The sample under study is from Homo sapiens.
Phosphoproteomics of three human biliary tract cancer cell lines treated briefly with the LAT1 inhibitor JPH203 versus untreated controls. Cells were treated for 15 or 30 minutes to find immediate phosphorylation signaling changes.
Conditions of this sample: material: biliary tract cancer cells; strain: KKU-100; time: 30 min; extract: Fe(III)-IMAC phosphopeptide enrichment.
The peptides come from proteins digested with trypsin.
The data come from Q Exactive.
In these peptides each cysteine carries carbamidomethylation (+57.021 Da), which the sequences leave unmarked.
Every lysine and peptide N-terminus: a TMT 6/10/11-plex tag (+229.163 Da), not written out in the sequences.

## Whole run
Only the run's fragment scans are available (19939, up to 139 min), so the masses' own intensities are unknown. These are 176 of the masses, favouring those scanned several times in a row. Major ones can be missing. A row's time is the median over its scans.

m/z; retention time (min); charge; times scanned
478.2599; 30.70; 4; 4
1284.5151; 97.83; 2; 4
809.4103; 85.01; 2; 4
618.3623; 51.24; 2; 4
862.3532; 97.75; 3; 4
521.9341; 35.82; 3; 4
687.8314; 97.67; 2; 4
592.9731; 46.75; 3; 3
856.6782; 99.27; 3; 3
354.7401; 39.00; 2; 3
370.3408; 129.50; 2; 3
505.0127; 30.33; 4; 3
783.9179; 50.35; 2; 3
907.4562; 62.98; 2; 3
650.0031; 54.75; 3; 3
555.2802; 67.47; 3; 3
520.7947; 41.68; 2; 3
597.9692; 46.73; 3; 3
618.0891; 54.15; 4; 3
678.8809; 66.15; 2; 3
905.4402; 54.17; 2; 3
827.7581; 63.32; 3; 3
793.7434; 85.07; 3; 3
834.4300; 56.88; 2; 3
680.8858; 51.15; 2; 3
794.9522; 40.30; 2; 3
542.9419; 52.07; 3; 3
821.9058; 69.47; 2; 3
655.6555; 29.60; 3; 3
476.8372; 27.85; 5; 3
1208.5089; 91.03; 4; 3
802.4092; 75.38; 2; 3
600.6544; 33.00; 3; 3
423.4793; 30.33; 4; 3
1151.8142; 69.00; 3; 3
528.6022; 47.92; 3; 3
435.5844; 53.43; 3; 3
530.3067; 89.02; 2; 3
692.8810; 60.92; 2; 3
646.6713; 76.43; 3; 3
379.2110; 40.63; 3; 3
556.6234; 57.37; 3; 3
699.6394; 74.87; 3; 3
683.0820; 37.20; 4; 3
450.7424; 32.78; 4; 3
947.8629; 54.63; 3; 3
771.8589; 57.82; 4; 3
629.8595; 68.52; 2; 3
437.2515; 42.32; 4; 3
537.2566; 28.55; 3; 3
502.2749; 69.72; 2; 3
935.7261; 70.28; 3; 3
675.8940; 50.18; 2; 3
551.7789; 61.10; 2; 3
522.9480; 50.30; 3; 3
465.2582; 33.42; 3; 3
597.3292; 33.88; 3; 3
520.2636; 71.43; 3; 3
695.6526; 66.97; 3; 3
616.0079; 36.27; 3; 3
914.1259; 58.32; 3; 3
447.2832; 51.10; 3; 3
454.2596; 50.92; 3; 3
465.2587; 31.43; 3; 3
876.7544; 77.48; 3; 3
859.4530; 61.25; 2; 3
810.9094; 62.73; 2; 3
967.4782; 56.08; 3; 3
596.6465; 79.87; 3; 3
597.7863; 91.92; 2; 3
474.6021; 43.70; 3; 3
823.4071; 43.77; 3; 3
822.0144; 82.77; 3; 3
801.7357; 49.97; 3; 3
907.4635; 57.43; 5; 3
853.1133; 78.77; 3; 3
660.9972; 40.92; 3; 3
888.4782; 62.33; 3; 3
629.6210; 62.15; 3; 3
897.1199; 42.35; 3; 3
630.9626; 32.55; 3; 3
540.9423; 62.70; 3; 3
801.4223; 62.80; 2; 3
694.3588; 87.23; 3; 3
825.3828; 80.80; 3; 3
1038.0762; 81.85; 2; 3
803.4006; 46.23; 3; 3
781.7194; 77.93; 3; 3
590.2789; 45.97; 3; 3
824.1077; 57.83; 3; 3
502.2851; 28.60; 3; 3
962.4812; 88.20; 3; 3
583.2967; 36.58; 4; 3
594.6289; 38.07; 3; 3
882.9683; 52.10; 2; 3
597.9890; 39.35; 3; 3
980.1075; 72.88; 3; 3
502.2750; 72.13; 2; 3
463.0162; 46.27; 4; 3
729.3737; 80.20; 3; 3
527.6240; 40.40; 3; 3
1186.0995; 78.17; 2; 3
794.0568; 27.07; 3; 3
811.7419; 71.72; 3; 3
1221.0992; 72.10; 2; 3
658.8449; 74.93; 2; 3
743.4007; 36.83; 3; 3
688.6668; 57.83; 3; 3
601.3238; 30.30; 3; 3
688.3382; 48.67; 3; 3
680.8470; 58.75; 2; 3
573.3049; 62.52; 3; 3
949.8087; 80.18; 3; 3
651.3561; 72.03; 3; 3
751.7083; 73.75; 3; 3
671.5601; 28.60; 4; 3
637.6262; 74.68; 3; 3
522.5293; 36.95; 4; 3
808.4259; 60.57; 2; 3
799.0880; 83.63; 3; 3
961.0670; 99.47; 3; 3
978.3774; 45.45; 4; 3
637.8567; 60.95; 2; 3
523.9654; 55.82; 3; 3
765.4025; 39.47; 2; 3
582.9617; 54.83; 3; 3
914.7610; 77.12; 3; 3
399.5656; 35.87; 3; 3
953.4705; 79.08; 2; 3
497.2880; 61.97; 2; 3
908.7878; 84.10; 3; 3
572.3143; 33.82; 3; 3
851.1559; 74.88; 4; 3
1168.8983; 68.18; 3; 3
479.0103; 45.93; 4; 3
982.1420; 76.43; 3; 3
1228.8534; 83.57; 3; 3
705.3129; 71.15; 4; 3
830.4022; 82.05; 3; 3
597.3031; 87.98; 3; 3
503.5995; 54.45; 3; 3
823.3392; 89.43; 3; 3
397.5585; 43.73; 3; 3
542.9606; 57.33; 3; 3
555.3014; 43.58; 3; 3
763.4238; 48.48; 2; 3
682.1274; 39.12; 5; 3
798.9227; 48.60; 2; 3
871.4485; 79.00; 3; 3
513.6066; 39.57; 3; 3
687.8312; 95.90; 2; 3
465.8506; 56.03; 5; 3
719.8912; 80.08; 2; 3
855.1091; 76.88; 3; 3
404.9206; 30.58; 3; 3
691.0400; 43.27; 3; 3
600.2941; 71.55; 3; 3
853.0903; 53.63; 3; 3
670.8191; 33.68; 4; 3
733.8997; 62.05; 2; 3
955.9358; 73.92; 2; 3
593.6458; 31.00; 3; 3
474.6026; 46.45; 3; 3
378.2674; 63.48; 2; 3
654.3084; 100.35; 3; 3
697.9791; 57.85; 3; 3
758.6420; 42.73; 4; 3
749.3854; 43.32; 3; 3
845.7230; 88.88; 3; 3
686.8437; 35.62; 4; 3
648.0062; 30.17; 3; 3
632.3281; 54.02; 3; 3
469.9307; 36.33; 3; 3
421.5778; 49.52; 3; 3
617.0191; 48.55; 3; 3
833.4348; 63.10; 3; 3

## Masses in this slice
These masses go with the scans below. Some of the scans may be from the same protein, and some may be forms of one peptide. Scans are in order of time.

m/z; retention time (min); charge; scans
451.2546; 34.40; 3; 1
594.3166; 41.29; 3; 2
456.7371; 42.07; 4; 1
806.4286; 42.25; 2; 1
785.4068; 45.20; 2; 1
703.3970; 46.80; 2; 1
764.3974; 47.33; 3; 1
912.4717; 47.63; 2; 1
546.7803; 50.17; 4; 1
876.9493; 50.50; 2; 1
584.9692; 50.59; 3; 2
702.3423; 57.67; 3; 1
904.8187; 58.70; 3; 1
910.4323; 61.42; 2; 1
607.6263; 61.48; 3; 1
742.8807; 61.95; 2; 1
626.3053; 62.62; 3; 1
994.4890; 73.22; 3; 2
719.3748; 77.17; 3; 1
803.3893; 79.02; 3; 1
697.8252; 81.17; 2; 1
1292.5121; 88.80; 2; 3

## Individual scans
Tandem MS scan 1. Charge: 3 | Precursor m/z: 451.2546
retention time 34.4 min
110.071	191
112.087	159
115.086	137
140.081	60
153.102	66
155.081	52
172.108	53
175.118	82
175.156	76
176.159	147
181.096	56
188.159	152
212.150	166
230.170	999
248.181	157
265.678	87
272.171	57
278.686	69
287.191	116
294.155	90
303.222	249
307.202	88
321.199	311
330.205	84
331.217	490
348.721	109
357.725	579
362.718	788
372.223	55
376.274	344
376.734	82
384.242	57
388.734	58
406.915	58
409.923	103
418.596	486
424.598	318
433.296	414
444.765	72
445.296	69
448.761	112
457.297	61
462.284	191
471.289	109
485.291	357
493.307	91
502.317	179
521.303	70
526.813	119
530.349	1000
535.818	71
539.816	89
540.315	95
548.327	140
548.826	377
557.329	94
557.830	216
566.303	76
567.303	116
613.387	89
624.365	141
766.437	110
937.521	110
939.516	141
Ions assigned:
| m/z | ion |
|---|---|
| 376.274 | y1 |
| 433.296 | y2 |
| 530.349 | y3 |
| 265.678 | y3^2 |
| 331.217 | b1 |
| 485.291 | b3 |
| 321.199 | b4^2 |
| 613.387 | y4-H3PO4 |
| 462.284 | y7-H3PO4^2 |
| 624.365 | b4-NH3 |
| 362.718 | b5-H3PO4^2 |
| 303.222 | a1 |
| 457.297 | a3 |
| 418.596 | precursor-H3PO4^3 |
| 155.081 | PG internal |
| 112.087 | imm. R-NH3 |
| 230.170 | tag ion |
Best hit: TPGRT(ph)PGK, 99%

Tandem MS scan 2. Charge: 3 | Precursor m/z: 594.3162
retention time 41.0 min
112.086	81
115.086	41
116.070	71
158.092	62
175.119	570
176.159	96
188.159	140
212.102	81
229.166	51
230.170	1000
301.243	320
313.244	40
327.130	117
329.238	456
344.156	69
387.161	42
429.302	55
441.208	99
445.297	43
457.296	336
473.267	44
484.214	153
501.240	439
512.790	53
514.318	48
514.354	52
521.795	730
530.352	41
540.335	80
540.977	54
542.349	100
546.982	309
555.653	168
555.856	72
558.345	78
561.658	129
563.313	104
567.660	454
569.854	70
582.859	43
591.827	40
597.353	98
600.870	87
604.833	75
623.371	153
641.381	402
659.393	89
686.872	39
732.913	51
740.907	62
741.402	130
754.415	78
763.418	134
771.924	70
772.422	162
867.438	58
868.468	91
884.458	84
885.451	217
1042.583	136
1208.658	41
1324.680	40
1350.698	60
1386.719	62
Ions assigned:
| m/z | ion |
|---|---|
| 175.119 | y1 |
| 501.240 | y5 |
| 473.267 | y7^2 |
| 1042.583 | y8 |
| 521.795 | y8^2 |
| 329.238 | b1 |
| 457.296 | b2 |
| 558.345 | b3 |
| 158.092 | y1-NH3 |
| 387.161 | y4-NH3 |
| 484.214 | y5-NH3 |
| 512.790 | y8-H2O^2 |
| 563.313 | y9-H3PO4^2 |
| 540.335 | b3-H2O |
| 641.381 | b4-H3PO4 |
| 301.243 | a1 |
| 429.302 | a2 |
| 530.352 | a3 |
| 561.658 | precursor-H3PO4^3 |
| 212.102 | PGG internal |
| 327.130 | PGGD internal |
| 445.297 | SK internal |
| 542.349 | PSK internal |
| 112.086 | imm. R-NH3 |
| 230.170 | tag ion |
Best hit: VQTT(ph)PSKPGGDR, 98%

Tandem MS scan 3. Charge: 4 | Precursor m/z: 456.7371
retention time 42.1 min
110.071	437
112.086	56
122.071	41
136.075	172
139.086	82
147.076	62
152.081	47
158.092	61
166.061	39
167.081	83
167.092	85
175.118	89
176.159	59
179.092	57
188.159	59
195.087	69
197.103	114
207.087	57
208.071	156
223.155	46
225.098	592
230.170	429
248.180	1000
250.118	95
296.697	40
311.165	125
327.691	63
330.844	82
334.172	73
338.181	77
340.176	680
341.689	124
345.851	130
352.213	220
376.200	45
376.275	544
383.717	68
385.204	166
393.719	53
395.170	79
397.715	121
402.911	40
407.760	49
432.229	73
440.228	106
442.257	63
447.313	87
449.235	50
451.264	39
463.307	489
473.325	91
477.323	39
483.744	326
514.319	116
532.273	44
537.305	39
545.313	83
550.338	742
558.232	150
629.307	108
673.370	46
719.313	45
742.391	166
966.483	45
Ions assigned:
| m/z | ion |
|---|---|
| 376.275 | y1 |
| 463.307 | y2 |
| 550.338 | y3 |
| 327.691 | b4^2 |
| 385.204 | b5^2 |
| 449.235 | b6^2 |
| 223.155 | y2-H2O^2 |
| 376.200 | b5-H2O^2 |
| 440.228 | b6-H2O^2 |
| 966.483 | b7-H3PO4 |
| 483.744 | b7-H3PO4^2 |
| 532.273 | b8-H3PO4^2 |
| 338.181 | HIS internal |
| 110.071 | imm. H |
| 230.170 | tag ion |
Best hit: SHISDQS(ph)PLSSK, 70%; or S(ph)HISDQSPLSSK, 15%; or SHIS(ph)DQSPLSSK, 10%
The peaks do not settle the modification site.

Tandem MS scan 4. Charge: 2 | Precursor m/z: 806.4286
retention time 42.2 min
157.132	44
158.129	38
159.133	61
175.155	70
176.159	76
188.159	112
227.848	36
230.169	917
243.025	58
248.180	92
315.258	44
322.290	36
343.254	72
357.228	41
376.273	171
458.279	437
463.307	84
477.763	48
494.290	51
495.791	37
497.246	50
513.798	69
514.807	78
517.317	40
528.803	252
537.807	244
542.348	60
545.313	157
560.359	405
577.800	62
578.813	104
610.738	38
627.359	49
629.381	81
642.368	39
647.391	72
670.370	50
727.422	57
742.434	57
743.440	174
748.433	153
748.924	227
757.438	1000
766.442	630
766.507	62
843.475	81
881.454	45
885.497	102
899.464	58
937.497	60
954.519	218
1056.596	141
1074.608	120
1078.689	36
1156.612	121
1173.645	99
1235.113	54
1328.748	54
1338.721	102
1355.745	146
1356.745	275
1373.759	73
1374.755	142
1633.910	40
Ions assigned:
| m/z | ion |
|---|---|
| 376.273 | y1 |
| 463.307 | y2 |
| 560.359 | y3 |
| 343.254 | b1 |
| 458.279 | b2 |
| 545.313 | b3 |
| 642.368 | b4 |
| 885.497 | b6 |
| 542.348 | y3-H2O |
| 629.381 | y4-H3PO4 |
| 1056.596 | y8-H3PO4 |
| 528.803 | y8-H3PO4^2 |
| 954.519 | b7-H3PO4 |
| 477.763 | b7-H3PO4^2 |
| 315.258 | a1 |
| 517.317 | a3 |
| 757.438 | precursor-H3PO4^2 |
| 230.169 | tag ion |
Best hit: LDSPSRS(ph)PSK, 95%

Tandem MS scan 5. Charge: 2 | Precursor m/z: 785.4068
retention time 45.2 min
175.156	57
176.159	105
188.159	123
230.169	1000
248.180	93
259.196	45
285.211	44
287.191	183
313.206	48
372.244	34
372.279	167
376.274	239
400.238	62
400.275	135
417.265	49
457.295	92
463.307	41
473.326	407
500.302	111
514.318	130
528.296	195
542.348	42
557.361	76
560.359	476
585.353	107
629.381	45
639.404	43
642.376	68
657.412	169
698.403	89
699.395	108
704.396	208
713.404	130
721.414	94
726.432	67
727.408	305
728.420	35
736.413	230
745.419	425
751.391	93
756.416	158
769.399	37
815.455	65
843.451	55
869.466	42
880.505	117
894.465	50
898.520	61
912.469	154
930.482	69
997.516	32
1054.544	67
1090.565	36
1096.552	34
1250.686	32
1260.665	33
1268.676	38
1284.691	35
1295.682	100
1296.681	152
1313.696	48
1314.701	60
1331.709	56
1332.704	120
Ions assigned:
| m/z | ion |
|---|---|
| 376.274 | y1 |
| 463.307 | y2 |
| 560.359 | y3 |
| 287.191 | b1 |
| 400.275 | b2 |
| 457.295 | b3 |
| 514.318 | b4 |
| 585.353 | b5 |
| 642.376 | b6 |
| 699.395 | b7 |
| 756.416 | b8 |
| 843.451 | b9 |
| 542.348 | y3-H2O |
| 629.381 | y4-H3PO4 |
| 912.469 | b10-H3PO4 |
| 1096.552 | b12-H3PO4 |
| 259.196 | a1 |
| 372.279 | a2 |
| 557.361 | a5 |
| 728.420 | a8 |
| 815.455 | a9 |
| 736.413 | precursor-H3PO4^2 |
| 230.169 | tag ion |
Best hit: GLGGAGGGSS(ph)PSK, 99%

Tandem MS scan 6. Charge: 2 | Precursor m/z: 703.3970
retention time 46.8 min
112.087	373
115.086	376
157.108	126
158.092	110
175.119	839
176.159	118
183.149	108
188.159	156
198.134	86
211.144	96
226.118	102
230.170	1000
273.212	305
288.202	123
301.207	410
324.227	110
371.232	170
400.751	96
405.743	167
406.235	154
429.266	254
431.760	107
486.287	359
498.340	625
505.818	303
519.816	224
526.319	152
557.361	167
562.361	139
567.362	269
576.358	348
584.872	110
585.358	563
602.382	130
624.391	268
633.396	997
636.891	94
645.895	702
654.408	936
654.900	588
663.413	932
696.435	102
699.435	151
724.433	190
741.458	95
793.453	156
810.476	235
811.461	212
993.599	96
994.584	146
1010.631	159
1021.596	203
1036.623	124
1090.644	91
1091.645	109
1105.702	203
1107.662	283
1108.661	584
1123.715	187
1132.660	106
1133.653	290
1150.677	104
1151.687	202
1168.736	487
Ions assigned:
| m/z | ion |
|---|---|
| 175.119 | y1 |
| 288.202 | y2 |
| 498.340 | y4 |
| 301.207 | b1 |
| 429.266 | b2 |
| 486.287 | b3 |
| 585.358 | b4 |
| 741.458 | b5 |
| 371.232 | b5^2 |
| 157.108 | y1-H2O |
| 158.092 | y1-NH3 |
| 567.362 | y5-H3PO4 |
| 724.433 | b5-NH3 |
| 810.476 | b6-H3PO4 |
| 405.743 | b6-H3PO4^2 |
| 273.212 | a1 |
| 557.361 | a4 |
| 654.408 | precursor-H3PO4^2 |
| 324.227 | PLL internal |
| 112.087 | imm. R-NH3 |
| 230.170 | tag ion |
Best hit: AQGVRS(ph)PLLR, 99%

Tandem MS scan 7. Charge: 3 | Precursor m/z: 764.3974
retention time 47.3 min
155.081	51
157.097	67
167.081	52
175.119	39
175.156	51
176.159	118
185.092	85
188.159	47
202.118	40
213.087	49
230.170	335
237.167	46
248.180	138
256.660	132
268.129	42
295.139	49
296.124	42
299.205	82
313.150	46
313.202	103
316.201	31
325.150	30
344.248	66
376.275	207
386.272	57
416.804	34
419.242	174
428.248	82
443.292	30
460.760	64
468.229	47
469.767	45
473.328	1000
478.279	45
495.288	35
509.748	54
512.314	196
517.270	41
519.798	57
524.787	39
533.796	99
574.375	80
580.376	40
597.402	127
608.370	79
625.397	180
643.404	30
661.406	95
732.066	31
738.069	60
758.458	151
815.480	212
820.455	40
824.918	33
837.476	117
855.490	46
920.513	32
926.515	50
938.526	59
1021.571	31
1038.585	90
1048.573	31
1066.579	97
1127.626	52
Ions assigned:
| m/z | ion |
|---|---|
| 376.275 | y1 |
| 473.328 | y2 |
| 237.167 | y2^2 |
| 574.375 | y3 |
| 661.406 | y4 |
| 758.458 | y5 |
| 815.480 | y6 |
| 1127.626 | y9 |
| 386.272 | b1 |
| 443.292 | b2 |
| 468.229 | b6^2 |
| 926.515 | y7-NH3 |
| 512.314 | b3-H3PO4 |
| 256.660 | b3-H3PO4^2 |
| 625.397 | b4-H3PO4 |
| 313.202 | b4-H3PO4^2 |
| 837.476 | b6-H3PO4 |
| 419.242 | b6-H3PO4^2 |
| 938.526 | b7-H3PO4 |
| 469.767 | b7-H3PO4^2 |
| 509.748 | b7-H2O^2 |
| 1066.579 | b8-H3PO4 |
| 533.796 | b8-H3PO4^2 |
| 155.081 | GP internal |
| 157.097 | PS-CO internal |
| 167.081 | PS-H2O internal |
| 185.092 | PS internal |
| 213.087 | PD internal |
| 295.139 | QPS-H2O internal |
| 313.150 | QPS internal |
| 230.170 | tag ion |
Best hit: RGS(ph)LPDTQPSQGPSTPK, 99%

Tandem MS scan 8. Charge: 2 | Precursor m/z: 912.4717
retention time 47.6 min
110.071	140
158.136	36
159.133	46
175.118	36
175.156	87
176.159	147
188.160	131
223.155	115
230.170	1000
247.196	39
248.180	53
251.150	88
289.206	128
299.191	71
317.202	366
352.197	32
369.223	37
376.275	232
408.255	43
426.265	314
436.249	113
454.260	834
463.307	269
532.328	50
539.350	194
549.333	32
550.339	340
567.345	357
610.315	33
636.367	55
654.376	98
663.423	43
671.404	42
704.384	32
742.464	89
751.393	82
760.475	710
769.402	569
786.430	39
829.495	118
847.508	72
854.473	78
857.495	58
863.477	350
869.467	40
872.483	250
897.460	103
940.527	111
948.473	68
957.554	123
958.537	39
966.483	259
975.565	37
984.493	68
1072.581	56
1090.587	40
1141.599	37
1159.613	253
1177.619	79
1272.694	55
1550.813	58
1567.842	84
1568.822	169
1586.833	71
Ions assigned:
| m/z | ion |
|---|---|
| 376.275 | y1 |
| 463.307 | y2 |
| 550.339 | y3 |
| 663.423 | y4 |
| 760.475 | y5 |
| 317.202 | b1 |
| 454.260 | b2 |
| 567.345 | b3 |
| 654.376 | b4 |
| 769.402 | b5 |
| 897.460 | b6 |
| 532.328 | y3-H2O |
| 742.464 | y5-H2O |
| 829.495 | y6-H3PO4 |
| 957.554 | y7-H3PO4 |
| 1072.581 | y8-H3PO4 |
| 1159.613 | y9-H3PO4 |
| 1272.694 | y10-H3PO4 |
| 436.249 | b2-H2O |
| 549.333 | b3-H2O |
| 636.367 | b4-H2O |
| 751.393 | b5-H2O |
| 966.483 | b7-H3PO4 |
| 289.206 | a1 |
| 426.265 | a2 |
| 539.350 | a3 |
| 869.467 | a6 |
| 863.477 | precursor-H3PO4^2 |
| 223.155 | HI-CO internal |
| 251.150 | HI internal |
| 110.071 | imm. H |
| 230.170 | tag ion |
Best hit: SHISDQS(ph)PLSSK, 99%

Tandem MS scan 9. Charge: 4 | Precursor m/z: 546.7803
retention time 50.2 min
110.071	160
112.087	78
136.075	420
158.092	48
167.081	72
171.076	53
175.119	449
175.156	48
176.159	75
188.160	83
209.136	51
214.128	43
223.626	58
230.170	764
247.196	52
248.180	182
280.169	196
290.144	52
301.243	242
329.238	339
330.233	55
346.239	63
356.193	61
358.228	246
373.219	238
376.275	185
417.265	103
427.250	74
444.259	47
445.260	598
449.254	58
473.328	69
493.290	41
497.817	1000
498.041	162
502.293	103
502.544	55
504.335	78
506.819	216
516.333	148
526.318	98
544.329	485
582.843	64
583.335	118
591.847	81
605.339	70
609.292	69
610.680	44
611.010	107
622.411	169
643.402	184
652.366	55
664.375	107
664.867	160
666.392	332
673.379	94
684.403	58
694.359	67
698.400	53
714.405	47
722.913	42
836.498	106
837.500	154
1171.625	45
Ions assigned:
| m/z | ion |
|---|---|
| 175.119 | y1 |
| 290.144 | y2 |
| 223.626 | y3^2 |
| 280.169 | y4^2 |
| 358.228 | b1 |
| 445.260 | b2 |
| 544.329 | b3 |
| 643.402 | b4 |
| 158.092 | y1-NH3 |
| 427.250 | b2-H2O |
| 526.318 | b3-H2O |
| 330.233 | a1 |
| 417.265 | a2 |
| 516.333 | a3 |
| 112.087 | imm. R-NH3 |
| 136.075 | imm. Y |
| 230.170 | tag ion |
Best hit: QSVVY(ph)GGKST(ph)IRDR, 40%; or QSVVYGGKS(ph)T(ph)IRDR, 30%; or QSVVY(ph)GGKS(ph)TIRDR, 30%
The peaks do not settle the modification site.

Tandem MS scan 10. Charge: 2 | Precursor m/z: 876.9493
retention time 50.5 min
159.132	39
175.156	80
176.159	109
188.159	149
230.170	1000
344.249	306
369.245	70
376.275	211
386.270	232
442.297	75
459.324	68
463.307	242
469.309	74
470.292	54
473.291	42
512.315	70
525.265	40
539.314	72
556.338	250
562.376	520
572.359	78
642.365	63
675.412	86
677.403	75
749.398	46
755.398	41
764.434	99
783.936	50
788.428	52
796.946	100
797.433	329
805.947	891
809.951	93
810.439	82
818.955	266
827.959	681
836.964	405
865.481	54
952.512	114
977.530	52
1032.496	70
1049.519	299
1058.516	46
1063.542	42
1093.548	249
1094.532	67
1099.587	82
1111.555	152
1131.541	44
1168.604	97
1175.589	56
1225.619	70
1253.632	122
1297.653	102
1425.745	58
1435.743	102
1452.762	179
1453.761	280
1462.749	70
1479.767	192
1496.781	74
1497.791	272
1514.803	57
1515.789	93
Ions assigned:
| m/z | ion |
|---|---|
| 376.275 | y1 |
| 463.307 | y2 |
| 562.376 | y3 |
| 677.403 | y4 |
| 764.434 | y5 |
| 865.481 | y6 |
| 952.512 | y7 |
| 1099.587 | y8 |
| 386.270 | b1 |
| 1168.604 | y9-H3PO4 |
| 469.309 | b2-H2O |
| 470.292 | b2-NH3 |
| 556.338 | b3-H3PO4 |
| 1093.548 | b8-H3PO4 |
| 459.324 | a2 |
| 827.959 | precursor-H3PO4^2 |
| 230.170 | tag ion |
Best hit: RTS(ph)FSTSDVSK, 90%; or RT(ph)SFSTSDVSK, 5%
The peaks do not settle the modification site.

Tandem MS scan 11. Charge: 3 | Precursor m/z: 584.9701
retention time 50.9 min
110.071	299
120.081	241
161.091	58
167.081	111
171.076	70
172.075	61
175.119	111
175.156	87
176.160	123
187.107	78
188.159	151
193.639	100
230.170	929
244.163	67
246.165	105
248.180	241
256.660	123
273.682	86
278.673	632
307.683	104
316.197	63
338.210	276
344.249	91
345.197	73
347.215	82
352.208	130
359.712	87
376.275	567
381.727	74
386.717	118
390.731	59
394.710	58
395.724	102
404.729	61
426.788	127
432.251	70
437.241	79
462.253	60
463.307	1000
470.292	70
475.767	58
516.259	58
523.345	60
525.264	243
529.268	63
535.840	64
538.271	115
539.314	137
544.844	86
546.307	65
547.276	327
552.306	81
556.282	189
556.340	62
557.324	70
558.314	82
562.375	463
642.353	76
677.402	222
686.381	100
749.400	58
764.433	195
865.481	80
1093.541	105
The same neutral mass as scan 10, in a different charge state and at about the same time. Recurring here: scan 10's y1, y2, y3, y4, y5 and y6.
Ions assigned:
| m/z | ion |
|---|---|
| 376.275 | y1 |
| 463.307 | y2 |
| 562.375 | y3 |
| 677.402 | y4 |
| 764.433 | y5 |
| 865.481 | y6 |
| 193.639 | b1^2 |
| 244.163 | b2^2 |
| 470.292 | b2-NH3 |
| 556.340 | b3-H3PO4 |
| 278.673 | b3-H3PO4^2 |
| 352.208 | b4-H3PO4^2 |
| 395.724 | b5-H3PO4^2 |
| 1093.541 | b8-H3PO4 |
| 547.276 | b8-H3PO4^2 |
| 552.306 | precursor-H3PO4^3 |
| 187.107 | VS internal |
| 120.081 | imm. F |
| 230.170 | tag ion |
Best hit: RTS(ph)FSTSDVSK, 98%

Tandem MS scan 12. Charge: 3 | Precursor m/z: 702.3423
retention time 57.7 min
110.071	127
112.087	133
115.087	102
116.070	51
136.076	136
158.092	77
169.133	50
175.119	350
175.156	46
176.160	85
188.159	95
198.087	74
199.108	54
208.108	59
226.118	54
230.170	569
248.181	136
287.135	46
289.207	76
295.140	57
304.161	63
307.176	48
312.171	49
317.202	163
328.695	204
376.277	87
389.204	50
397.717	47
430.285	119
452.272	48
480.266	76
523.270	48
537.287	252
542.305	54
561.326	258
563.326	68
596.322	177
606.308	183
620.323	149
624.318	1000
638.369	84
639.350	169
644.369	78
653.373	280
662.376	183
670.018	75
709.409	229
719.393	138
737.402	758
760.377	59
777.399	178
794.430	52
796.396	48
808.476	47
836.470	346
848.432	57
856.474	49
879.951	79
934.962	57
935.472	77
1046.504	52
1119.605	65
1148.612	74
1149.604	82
Ions assigned:
| m/z | ion |
|---|---|
| 175.119 | y1 |
| 304.161 | y2 |
| 328.695 | y5^2 |
| 317.202 | b1 |
| 480.266 | b2 |
| 537.287 | b3 |
| 624.318 | b4 |
| 737.402 | b5 |
| 836.470 | b6 |
| 158.092 | y1-NH3 |
| 287.135 | y2-NH3 |
| 542.305 | y4-NH3 |
| 638.369 | y5-H2O |
| 606.308 | b4-H2O |
| 719.393 | b5-H2O |
| 289.207 | a1 |
| 452.272 | a2 |
| 596.322 | a4 |
| 709.409 | a5 |
| 808.476 | a6 |
| 112.087 | imm. R-NH3 |
| 136.076 | imm. Y |
| 230.170 | tag ion |
Best hit: SYGSLVQSACS(ph)PVRER, 85%; or SYGSLVQS(ph)ACSPVRER, 10%
The peaks do not settle the modification site.

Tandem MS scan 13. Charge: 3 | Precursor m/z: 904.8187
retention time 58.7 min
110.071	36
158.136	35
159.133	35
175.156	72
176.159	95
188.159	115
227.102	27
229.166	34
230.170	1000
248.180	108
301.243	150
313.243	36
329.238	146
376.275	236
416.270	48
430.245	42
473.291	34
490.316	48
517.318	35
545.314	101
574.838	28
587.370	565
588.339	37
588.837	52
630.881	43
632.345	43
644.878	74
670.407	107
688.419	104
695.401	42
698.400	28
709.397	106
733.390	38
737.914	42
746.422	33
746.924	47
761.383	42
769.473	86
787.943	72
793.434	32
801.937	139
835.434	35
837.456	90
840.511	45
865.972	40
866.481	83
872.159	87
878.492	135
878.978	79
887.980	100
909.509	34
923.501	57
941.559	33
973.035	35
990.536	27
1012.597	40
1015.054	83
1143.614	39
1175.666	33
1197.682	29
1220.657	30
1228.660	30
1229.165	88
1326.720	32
Ions assigned:
| m/z | ion |
|---|---|
| 376.275 | y1 |
| 490.316 | y2 |
| 587.370 | y3 |
| 329.238 | b1 |
| 416.270 | b2 |
| 545.314 | b3 |
| 632.345 | b4 |
| 761.383 | b5 |
| 1175.666 | b7 |
| 588.339 | b7^2 |
| 644.878 | b8^2 |
| 709.397 | b9^2 |
| 737.914 | b10^2 |
| 801.937 | b11^2 |
| 837.456 | b12^2 |
| 887.980 | b13^2 |
| 923.501 | b14^2 |
| 973.035 | b15^2 |
| 473.291 | y2-NH3 |
| 670.407 | y4-H3PO4 |
| 769.473 | y5-H3PO4 |
| 840.511 | y6-H3PO4 |
| 941.559 | y7-H3PO4 |
| 1012.597 | y8-H3PO4 |
| 1197.682 | y10-H3PO4 |
| 1326.720 | y11-H3PO4 |
| 1143.614 | y18-H3PO4^2 |
| 878.978 | b13-H2O^2 |
| 301.243 | a1 |
| 517.318 | a3 |
| 733.390 | a5 |
| 872.159 | precursor-H3PO4^3 |
| 230.170 | tag ion |
| 588.837 | b7^2 13C |
Best hit: VSESEGKLEGQATAVT(ph)PNK, 99%

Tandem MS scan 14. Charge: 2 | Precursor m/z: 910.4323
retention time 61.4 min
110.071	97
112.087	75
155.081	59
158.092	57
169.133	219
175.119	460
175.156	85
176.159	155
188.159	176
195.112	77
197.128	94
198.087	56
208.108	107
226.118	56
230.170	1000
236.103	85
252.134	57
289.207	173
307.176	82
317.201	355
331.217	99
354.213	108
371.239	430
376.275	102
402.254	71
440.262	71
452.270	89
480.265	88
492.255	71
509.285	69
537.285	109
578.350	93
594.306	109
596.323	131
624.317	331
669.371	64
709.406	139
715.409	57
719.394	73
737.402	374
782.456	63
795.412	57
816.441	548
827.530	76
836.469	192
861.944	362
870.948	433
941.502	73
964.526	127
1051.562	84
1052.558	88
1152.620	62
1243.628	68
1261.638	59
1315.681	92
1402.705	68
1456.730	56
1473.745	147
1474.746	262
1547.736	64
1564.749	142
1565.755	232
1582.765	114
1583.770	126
Compared with scan 12, this peptide measures about 285.16 Da lighter. Recurring here: that scan's b1, b2, b3, b4, b5, b6 and y1.
Ions assigned:
| m/z | ion |
|---|---|
| 175.119 | y1 |
| 371.239 | y3 |
| 317.201 | b1 |
| 480.265 | b2 |
| 537.285 | b3 |
| 624.317 | b4 |
| 737.402 | b5 |
| 836.469 | b6 |
| 964.526 | b7 |
| 1051.562 | b8 |
| 158.092 | y1-NH3 |
| 354.213 | y3-NH3 |
| 440.262 | y4-H3PO4 |
| 719.394 | b5-H2O |
| 289.207 | a1 |
| 452.270 | a2 |
| 596.323 | a4 |
| 709.406 | a5 |
| 112.087 | imm. R-NH3 |
| 230.170 | tag ion |
| 1052.558 | b8 13C |
Best hit: SYGSLVQSACS(ph)PVR, 99%

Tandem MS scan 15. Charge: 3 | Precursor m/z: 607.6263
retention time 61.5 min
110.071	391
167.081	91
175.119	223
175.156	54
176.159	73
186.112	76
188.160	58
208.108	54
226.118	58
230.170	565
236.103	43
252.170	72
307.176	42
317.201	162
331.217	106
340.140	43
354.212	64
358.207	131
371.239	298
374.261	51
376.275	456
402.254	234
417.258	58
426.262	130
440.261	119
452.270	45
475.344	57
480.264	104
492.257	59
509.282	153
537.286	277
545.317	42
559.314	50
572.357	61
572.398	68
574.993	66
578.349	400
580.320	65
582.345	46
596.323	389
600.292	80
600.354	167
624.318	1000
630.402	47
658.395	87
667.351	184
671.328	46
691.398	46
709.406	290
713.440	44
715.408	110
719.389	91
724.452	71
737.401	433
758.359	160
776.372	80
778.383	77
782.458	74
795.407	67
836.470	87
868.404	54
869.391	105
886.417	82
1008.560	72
Ions assigned:
| m/z | ion |
|---|---|
| 175.119 | y1 |
| 371.239 | y3 |
| 317.201 | b1 |
| 480.264 | b2 |
| 537.286 | b3 |
| 624.318 | b4 |
| 737.401 | b5 |
| 836.470 | b6 |
| 354.212 | y3-NH3 |
| 440.261 | y4-H3PO4 |
| 600.292 | y5-H3PO4 |
| 671.328 | y6-H3PO4 |
| 758.359 | y7-H3PO4 |
| 886.417 | y8-H3PO4 |
| 719.389 | b5-H2O |
| 452.270 | a2 |
| 596.323 | a4 |
| 709.406 | a5 |
| 230.170 | tag ion |
Best hit: SYGSLVQSACS(ph)PVR as its M+1 isotope, 98%

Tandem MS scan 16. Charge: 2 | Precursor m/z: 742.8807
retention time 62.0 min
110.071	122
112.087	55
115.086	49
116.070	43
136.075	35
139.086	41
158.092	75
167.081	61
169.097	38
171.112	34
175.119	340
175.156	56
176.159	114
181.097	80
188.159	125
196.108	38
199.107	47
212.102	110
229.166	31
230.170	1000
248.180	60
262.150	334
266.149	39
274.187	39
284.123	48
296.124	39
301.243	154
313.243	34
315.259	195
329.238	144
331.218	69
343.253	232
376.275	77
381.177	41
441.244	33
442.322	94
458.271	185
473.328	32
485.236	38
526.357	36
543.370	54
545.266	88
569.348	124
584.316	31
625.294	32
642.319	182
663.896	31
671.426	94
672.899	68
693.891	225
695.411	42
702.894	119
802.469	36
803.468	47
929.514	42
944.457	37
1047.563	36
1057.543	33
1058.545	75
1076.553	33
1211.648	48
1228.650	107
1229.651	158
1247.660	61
Ions assigned:
| m/z | ion |
|---|---|
| 175.119 | y1 |
| 274.187 | y2 |
| 458.271 | y4 |
| 329.238 | b1 |
| 442.322 | b2 |
| 543.370 | b3 |
| 671.426 | b4 |
| 802.469 | b5 |
| 158.092 | y1-NH3 |
| 441.244 | y4-NH3 |
| 584.316 | y6-H3PO4 |
| 944.457 | y9-H3PO4 |
| 1057.543 | y10-H3PO4 |
| 301.243 | a1 |
| 112.087 | imm. R-NH3 |
| 230.170 | tag ion |
| 803.468 | b5 13C |
| 1058.545 | y10-H3PO4 13C |
Best hit: VLTQMGS(ph)PSVR as its M+1 isotope, 98%

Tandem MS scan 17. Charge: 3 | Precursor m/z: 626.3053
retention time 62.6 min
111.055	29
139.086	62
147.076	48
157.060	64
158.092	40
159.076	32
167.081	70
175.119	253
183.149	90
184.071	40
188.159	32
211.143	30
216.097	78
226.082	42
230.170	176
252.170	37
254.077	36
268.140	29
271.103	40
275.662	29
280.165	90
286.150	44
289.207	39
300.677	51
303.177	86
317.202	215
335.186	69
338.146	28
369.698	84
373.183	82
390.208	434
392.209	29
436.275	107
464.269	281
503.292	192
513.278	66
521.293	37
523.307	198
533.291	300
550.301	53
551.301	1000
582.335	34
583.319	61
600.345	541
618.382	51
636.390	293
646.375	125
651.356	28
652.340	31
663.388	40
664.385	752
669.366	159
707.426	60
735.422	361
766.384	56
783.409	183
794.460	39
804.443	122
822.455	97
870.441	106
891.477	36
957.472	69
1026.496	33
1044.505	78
Ions assigned:
| m/z | ion |
|---|---|
| 175.119 | y1 |
| 303.177 | y2 |
| 390.208 | y3 |
| 503.292 | y4 |
| 600.345 | y5 |
| 300.677 | y5^2 |
| 317.202 | b1 |
| 464.269 | b2 |
| 551.301 | b3 |
| 664.385 | b4 |
| 735.422 | b5 |
| 822.455 | b6 |
| 158.092 | y1-NH3 |
| 286.150 | y2-NH3 |
| 373.183 | y3-NH3 |
| 582.335 | y5-H2O |
| 583.319 | y5-NH3 |
| 669.366 | y6-H3PO4 |
| 335.186 | y6-H3PO4^2 |
| 783.409 | y7-H3PO4 |
| 392.209 | y7-H3PO4^2 |
| 870.441 | y8-H3PO4 |
| 957.472 | y9-H3PO4 |
| 1044.505 | y10-H3PO4 |
| 533.291 | b3-H2O |
| 646.375 | b4-H2O |
| 804.443 | b6-H2O |
| 891.477 | b7-H2O |
| 289.207 | a1 |
| 436.275 | a2 |
| 523.307 | a3 |
| 636.390 | a4 |
| 707.426 | a5 |
| 794.460 | a6 |
| 159.076 | AS internal |
| 183.149 | PI-CO internal |
| 211.143 | PI internal |
| 216.097 | SQ internal |
| 230.170 | tag ion |
Best hit: SFSLASSSNS(ph)PISQR, 99%

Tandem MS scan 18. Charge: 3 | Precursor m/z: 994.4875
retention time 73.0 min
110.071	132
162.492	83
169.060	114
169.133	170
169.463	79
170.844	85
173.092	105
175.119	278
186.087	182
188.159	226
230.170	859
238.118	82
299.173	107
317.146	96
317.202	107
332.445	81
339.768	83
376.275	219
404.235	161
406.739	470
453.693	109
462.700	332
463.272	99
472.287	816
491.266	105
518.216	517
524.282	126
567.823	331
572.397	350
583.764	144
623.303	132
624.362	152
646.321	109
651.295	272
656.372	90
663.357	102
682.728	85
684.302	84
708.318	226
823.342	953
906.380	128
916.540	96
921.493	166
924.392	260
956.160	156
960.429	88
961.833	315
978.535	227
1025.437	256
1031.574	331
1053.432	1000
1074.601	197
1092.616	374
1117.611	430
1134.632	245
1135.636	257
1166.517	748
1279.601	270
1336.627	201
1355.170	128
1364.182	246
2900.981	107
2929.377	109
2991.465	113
Ions assigned:
| m/z | ion |
|---|---|
| 175.119 | y1 |
| 472.287 | y4 |
| 406.739 | y7^2 |
| 317.202 | b1 |
| 404.235 | b2 |
| 491.266 | b3 |
| 651.295 | b4 |
| 708.318 | b5 |
| 823.342 | b6 |
| 924.392 | b7 |
| 1053.432 | b8 |
| 1166.517 | b9 |
| 1279.601 | b10 |
| 1336.627 | b11 |
| 1134.632 | y11-H3PO4 |
| 567.823 | y11-H3PO4^2 |
| 624.362 | y12-H3PO4^2 |
| 906.380 | b7-H2O |
| 463.272 | a3 |
| 623.303 | a4 |
| 1025.437 | a8 |
| 961.833 | precursor-H3PO4^3 |
| 173.092 | AT internal |
| 186.087 | GQ internal |
| 299.173 | LGQ internal |
| 230.170 | tag ion |
| 1135.636 | y11-H3PO4 13C |
Best hit: SSSCGDTELLGQATLPVGS(ph)PSRPLSR, 95%

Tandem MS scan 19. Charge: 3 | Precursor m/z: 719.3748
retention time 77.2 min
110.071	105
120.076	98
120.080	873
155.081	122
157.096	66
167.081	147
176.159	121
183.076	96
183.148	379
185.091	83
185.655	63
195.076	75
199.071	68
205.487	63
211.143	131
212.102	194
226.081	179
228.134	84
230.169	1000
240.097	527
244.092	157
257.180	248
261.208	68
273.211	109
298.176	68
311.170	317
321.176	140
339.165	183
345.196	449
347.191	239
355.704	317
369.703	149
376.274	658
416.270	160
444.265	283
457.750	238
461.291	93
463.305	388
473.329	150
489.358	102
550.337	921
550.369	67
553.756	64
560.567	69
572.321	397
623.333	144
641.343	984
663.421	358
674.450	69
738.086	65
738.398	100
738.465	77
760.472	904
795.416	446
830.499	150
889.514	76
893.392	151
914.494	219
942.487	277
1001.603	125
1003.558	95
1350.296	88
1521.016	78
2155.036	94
Ions assigned:
| m/z | ion |
|---|---|
| 376.274 | y1 |
| 463.305 | y2 |
| 550.337 | y3 |
| 663.421 | y4 |
| 760.472 | y5 |
| 889.514 | y6 |
| 1003.558 | y7 |
| 345.196 | b1 |
| 444.265 | b2 |
| 572.321 | b3 |
| 893.392 | b6 |
| 641.343 | b4-H3PO4 |
| 738.398 | b5-H3PO4 |
| 795.416 | b6-H3PO4 |
| 942.487 | b7-H3PO4 |
| 416.270 | a2 |
| 155.081 | PG internal |
| 183.148 | PL-CO internal |
| 211.143 | PL internal |
| 226.081 | NE-H2O internal |
| 228.134 | VQ internal |
| 244.092 | NE internal |
| 298.176 | PLS internal |
| 120.080 | imm. F |
| 230.169 | tag ion |
Best hit: DVQS(ph)PGFLNEPLSSK, 99%

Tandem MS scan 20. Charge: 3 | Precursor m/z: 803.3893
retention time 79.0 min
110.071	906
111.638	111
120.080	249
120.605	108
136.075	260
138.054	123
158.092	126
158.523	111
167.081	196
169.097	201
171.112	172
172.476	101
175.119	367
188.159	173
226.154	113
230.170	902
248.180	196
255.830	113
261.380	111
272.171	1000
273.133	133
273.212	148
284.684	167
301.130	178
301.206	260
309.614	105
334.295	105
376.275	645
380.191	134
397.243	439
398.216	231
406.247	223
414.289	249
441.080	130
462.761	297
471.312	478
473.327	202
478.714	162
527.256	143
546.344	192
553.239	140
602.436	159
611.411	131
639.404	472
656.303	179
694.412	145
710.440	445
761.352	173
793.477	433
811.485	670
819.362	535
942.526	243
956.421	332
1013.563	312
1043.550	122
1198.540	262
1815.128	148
Ions assigned:
| m/z | ion |
|---|---|
| 175.119 | y1 |
| 272.171 | y2 |
| 301.206 | b1 |
| 414.289 | b2 |
| 471.312 | b3 |
| 639.404 | b5 |
| 710.440 | b6 |
| 811.485 | b7 |
| 942.526 | b8 |
| 1013.563 | b9 |
| 158.092 | y1-NH3 |
| 398.216 | y4-H3PO4 |
| 527.256 | y5-H3PO4 |
| 656.303 | y6-H3PO4 |
| 819.362 | y7-H3PO4 |
| 956.421 | y8-H3PO4 |
| 478.714 | y8-H3PO4^2 |
| 1198.540 | y10-H3PO4 |
| 793.477 | b7-H2O |
| 273.212 | a1 |
| 611.411 | a5 |
| 169.097 | PA internal |
| 171.112 | LG internal |
| 273.133 | HY-CO internal |
| 301.130 | HY internal |
| 380.191 | ELH internal |
| 110.071 | imm. H |
| 136.075 | imm. Y |
| 230.170 | tag ion |
Best hit: ALGPAATMAVELHYEEGS(ph)PR, 99%

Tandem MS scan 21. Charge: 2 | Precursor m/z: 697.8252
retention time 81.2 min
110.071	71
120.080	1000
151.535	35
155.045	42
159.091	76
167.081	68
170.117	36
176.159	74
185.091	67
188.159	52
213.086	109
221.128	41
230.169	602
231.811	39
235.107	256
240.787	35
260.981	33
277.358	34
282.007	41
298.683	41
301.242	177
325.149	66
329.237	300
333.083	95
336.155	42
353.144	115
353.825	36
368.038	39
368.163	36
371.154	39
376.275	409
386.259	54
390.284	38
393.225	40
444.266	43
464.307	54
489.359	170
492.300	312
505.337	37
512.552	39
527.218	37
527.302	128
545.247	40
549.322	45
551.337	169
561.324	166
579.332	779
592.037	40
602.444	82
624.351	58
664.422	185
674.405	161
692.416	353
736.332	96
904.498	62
Ions assigned:
| m/z | ion |
|---|---|
| 333.083 | y2 |
| 329.237 | b1 |
| 492.300 | b2 |
| 579.332 | b3 |
| 692.416 | b4 |
| 904.498 | b6 |
| 235.107 | y2-H3PO4 |
| 336.155 | y3-H3PO4 |
| 561.324 | b3-H2O |
| 674.405 | b4-H2O |
| 301.242 | a1 |
| 464.307 | a2 |
| 551.337 | a3 |
| 664.422 | a4 |
| 185.091 | PD-CO internal |
| 213.086 | PD internal |
| 371.154 | PDGT internal |
| 120.080 | imm. F |
| 230.169 | tag ion |
Best hit: VYSLPDGTFS(ph), 80%; or VYSLPDGT(ph)FS, 20%
The peaks do not settle the modification site.

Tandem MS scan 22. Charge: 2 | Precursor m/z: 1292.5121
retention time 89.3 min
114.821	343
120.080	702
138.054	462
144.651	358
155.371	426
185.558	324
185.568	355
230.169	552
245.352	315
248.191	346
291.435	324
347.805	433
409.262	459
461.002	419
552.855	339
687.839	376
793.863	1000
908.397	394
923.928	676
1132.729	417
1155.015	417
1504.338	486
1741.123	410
Ions assigned: nothing assigned
Best hit: unknown

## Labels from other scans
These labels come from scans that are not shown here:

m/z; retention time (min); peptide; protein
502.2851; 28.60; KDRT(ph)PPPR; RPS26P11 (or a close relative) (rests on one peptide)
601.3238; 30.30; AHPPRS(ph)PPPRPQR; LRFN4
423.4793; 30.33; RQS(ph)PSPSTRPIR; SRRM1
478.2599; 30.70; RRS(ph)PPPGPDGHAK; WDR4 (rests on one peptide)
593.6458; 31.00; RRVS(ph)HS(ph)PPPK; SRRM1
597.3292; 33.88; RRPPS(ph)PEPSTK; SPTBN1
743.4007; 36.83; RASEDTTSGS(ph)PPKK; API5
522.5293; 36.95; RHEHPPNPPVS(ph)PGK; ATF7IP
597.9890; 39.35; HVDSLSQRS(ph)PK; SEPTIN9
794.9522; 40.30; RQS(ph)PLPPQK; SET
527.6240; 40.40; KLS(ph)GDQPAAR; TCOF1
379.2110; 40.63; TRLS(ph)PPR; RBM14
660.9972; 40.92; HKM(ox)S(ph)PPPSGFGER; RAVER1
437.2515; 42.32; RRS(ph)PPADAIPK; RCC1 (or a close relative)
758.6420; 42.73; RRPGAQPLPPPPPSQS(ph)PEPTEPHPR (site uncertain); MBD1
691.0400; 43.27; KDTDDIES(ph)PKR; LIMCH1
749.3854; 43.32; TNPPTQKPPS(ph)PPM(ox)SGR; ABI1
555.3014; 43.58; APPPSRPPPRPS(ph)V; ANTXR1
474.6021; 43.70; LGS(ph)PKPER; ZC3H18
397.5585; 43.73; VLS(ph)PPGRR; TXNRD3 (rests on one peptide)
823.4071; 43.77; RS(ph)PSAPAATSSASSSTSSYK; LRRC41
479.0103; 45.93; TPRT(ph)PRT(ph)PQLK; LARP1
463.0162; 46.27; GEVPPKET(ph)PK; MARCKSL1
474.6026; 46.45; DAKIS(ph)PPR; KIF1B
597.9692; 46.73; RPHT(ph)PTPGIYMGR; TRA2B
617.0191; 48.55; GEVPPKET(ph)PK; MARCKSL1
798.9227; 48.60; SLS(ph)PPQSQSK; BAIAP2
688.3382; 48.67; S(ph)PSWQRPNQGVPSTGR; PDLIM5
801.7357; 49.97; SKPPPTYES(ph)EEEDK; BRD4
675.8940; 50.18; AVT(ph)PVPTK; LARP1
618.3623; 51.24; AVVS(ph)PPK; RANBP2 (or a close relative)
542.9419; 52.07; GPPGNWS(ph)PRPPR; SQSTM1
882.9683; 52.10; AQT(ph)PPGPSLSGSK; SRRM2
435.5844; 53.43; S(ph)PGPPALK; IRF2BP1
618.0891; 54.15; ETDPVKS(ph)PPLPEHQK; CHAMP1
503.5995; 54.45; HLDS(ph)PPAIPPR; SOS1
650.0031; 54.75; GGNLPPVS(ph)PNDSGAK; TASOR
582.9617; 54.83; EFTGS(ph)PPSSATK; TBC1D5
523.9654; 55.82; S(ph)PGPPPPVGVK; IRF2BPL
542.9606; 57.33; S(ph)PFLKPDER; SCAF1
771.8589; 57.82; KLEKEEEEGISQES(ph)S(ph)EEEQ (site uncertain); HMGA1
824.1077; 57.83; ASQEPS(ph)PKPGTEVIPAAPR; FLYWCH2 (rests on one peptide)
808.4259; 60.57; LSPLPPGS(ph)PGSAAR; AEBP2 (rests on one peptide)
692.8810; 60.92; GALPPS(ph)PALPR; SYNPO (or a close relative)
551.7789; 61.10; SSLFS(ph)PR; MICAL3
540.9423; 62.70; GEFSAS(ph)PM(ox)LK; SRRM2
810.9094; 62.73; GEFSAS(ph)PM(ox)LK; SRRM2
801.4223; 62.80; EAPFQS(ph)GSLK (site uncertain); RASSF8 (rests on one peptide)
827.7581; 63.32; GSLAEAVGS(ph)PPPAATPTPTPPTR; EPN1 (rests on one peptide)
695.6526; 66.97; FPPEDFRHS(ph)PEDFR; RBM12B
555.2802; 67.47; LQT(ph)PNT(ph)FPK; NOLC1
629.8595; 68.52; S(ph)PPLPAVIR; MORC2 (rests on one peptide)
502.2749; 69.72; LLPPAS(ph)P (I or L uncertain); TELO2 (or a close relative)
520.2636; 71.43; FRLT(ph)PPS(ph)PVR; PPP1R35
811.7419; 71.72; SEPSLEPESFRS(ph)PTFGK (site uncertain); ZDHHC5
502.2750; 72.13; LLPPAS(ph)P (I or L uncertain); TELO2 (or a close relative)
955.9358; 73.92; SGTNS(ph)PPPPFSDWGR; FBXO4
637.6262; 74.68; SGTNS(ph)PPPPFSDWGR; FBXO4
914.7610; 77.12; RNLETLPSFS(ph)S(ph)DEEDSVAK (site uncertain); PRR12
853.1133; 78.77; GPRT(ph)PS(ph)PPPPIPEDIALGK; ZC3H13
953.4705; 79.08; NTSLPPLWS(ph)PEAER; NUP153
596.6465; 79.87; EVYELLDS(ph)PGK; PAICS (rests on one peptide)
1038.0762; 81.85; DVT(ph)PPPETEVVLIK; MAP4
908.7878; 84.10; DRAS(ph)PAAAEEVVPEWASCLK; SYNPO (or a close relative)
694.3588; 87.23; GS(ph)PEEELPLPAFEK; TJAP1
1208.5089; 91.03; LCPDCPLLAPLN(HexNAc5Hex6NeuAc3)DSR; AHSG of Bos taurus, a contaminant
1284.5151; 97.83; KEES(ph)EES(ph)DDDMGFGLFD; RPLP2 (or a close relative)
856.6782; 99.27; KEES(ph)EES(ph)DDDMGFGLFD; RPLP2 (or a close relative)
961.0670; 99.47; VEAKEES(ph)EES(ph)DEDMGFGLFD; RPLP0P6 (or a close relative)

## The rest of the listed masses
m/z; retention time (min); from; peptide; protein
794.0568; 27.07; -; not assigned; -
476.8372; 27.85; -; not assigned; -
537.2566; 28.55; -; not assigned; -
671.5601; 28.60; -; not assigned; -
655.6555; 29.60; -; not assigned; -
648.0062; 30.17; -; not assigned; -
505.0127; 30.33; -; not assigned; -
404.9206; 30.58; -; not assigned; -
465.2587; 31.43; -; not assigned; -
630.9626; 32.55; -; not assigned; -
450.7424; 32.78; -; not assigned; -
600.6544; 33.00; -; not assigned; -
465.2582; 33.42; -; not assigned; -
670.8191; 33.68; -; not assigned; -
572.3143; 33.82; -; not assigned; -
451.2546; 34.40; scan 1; TPGRT(ph)PGK; CDC20
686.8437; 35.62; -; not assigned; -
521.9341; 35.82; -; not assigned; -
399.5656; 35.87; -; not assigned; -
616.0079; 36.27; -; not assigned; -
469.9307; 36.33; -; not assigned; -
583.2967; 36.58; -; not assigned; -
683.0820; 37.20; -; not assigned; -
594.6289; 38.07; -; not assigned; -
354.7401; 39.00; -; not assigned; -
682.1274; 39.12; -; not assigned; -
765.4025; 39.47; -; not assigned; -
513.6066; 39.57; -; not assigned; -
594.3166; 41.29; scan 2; VQTT(ph)PSKPGGDR; CDC20
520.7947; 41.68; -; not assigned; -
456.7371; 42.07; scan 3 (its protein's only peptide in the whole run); SHISDQS(ph)PLSSK (site uncertain); TMPO (rests on one peptide)
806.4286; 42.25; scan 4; LDSPSRS(ph)PSK; C2CD2L
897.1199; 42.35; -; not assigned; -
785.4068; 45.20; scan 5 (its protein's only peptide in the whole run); GLGGAGGGSS(ph)PSK; SZT2 (rests on one peptide)
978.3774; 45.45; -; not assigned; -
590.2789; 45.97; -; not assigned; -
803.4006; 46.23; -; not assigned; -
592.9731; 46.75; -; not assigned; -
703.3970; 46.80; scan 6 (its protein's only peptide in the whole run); AQGVRS(ph)PLLR; TBC1D4 (rests on one peptide)
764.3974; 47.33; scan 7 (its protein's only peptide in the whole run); RGS(ph)LPDTQPSQGPSTPK; KIF18B (rests on one peptide)
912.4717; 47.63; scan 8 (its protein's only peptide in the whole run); SHISDQS(ph)PLSSK; TMPO (rests on one peptide)
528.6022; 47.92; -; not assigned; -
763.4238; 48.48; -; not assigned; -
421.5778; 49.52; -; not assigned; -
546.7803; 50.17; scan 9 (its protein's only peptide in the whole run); QSVVY(ph)GGKST(ph)IRDR (site uncertain); PRPF31 (rests on one peptide)
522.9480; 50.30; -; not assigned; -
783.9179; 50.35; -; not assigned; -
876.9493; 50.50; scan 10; RTS(ph)FSTSDVSK (site uncertain); MYO9B
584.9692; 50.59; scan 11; RTS(ph)FSTSDVSK; MYO9B
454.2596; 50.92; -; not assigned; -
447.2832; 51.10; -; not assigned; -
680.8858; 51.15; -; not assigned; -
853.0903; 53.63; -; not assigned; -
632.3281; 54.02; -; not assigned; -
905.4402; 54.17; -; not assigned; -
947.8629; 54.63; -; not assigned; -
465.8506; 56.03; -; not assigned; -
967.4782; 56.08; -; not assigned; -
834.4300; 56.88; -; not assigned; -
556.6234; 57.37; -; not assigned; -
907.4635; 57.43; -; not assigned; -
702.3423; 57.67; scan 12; SYGSLVQSACS(ph)PVRER (site uncertain); LYSMD1
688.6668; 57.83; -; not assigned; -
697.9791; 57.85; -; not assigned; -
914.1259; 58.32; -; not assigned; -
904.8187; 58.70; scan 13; VSESEGKLEGQATAVT(ph)PNK; OSBPL11
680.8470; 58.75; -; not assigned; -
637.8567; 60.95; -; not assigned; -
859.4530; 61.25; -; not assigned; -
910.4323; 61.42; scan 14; SYGSLVQSACS(ph)PVR; LYSMD1
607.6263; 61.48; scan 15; SYGSLVQSACS(ph)PVR as its M+1 isotope; LYSMD1
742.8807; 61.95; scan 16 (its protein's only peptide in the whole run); VLTQMGS(ph)PSVR as its M+1 isotope; SMAD2 (rests on one peptide)
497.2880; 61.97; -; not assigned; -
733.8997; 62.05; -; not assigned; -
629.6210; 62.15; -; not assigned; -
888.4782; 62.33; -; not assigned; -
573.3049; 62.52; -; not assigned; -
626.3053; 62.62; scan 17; SFSLASSSNS(ph)PISQR; OSBPL11
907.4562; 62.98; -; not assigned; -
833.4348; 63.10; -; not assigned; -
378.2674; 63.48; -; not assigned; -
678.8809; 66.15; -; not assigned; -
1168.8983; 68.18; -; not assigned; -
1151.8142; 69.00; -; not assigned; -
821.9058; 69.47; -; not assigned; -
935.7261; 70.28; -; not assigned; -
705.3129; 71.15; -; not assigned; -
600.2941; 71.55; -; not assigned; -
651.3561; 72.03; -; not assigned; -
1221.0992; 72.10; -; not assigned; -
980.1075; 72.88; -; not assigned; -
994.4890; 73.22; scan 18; SSSCGDTELLGQATLPVGS(ph)PSRPLSR; C2CD2L
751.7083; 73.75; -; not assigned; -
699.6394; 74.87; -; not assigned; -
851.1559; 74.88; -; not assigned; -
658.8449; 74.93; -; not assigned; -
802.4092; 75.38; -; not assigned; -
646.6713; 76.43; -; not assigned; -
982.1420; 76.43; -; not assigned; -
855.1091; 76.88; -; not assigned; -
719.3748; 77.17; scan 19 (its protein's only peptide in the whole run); DVQS(ph)PGFLNEPLSSK; KNL1 (rests on one peptide)
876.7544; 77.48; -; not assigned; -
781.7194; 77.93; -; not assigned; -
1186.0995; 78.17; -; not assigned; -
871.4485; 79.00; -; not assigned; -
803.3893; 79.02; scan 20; ALGPAATMAVELHYEEGS(ph)PR; C2CD2L
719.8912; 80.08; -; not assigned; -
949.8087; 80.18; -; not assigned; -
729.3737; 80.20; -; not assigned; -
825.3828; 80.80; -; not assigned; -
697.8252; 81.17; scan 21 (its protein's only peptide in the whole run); VYSLPDGTFS(ph) (site uncertain); EIF3D (rests on one peptide)
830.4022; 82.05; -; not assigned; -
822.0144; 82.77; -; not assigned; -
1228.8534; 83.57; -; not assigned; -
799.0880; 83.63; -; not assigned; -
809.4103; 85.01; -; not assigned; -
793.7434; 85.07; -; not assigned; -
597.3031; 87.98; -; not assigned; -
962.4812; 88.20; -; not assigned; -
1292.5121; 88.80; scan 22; not assigned; -
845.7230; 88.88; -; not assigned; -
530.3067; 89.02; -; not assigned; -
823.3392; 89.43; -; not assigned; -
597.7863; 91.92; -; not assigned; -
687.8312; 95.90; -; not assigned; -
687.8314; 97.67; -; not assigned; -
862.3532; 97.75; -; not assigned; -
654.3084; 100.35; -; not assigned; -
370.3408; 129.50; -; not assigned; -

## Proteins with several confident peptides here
- Scans 1 and 2: 2 peptides of Cell division cycle protein 20 homolog (CDC20, Q12834). These scans cover residues 55-62 and 67-78 of its 499 residues.
- Scans 4, 18 and 20: 3 peptides of Phospholipid transfer protein C2CD2L (C2CD2L, O14523). These scans cover residues 356-381, 394-413 and 462-471 of its 706 residues.
- Scans 12, 14 and 15: 2 peptides of LysM and putative peptidoglycan-binding domain-containing protein 1 (LYSMD1, Q96S90). These scans cover residues 23-38 of its 227 residues.
- Scans 13 and 17: 2 peptides of Oxysterol-binding protein-related protein 11 (OSBPL11, Q9BXB4). These scans cover residues 12-30 and 172-186 of its 747 residues.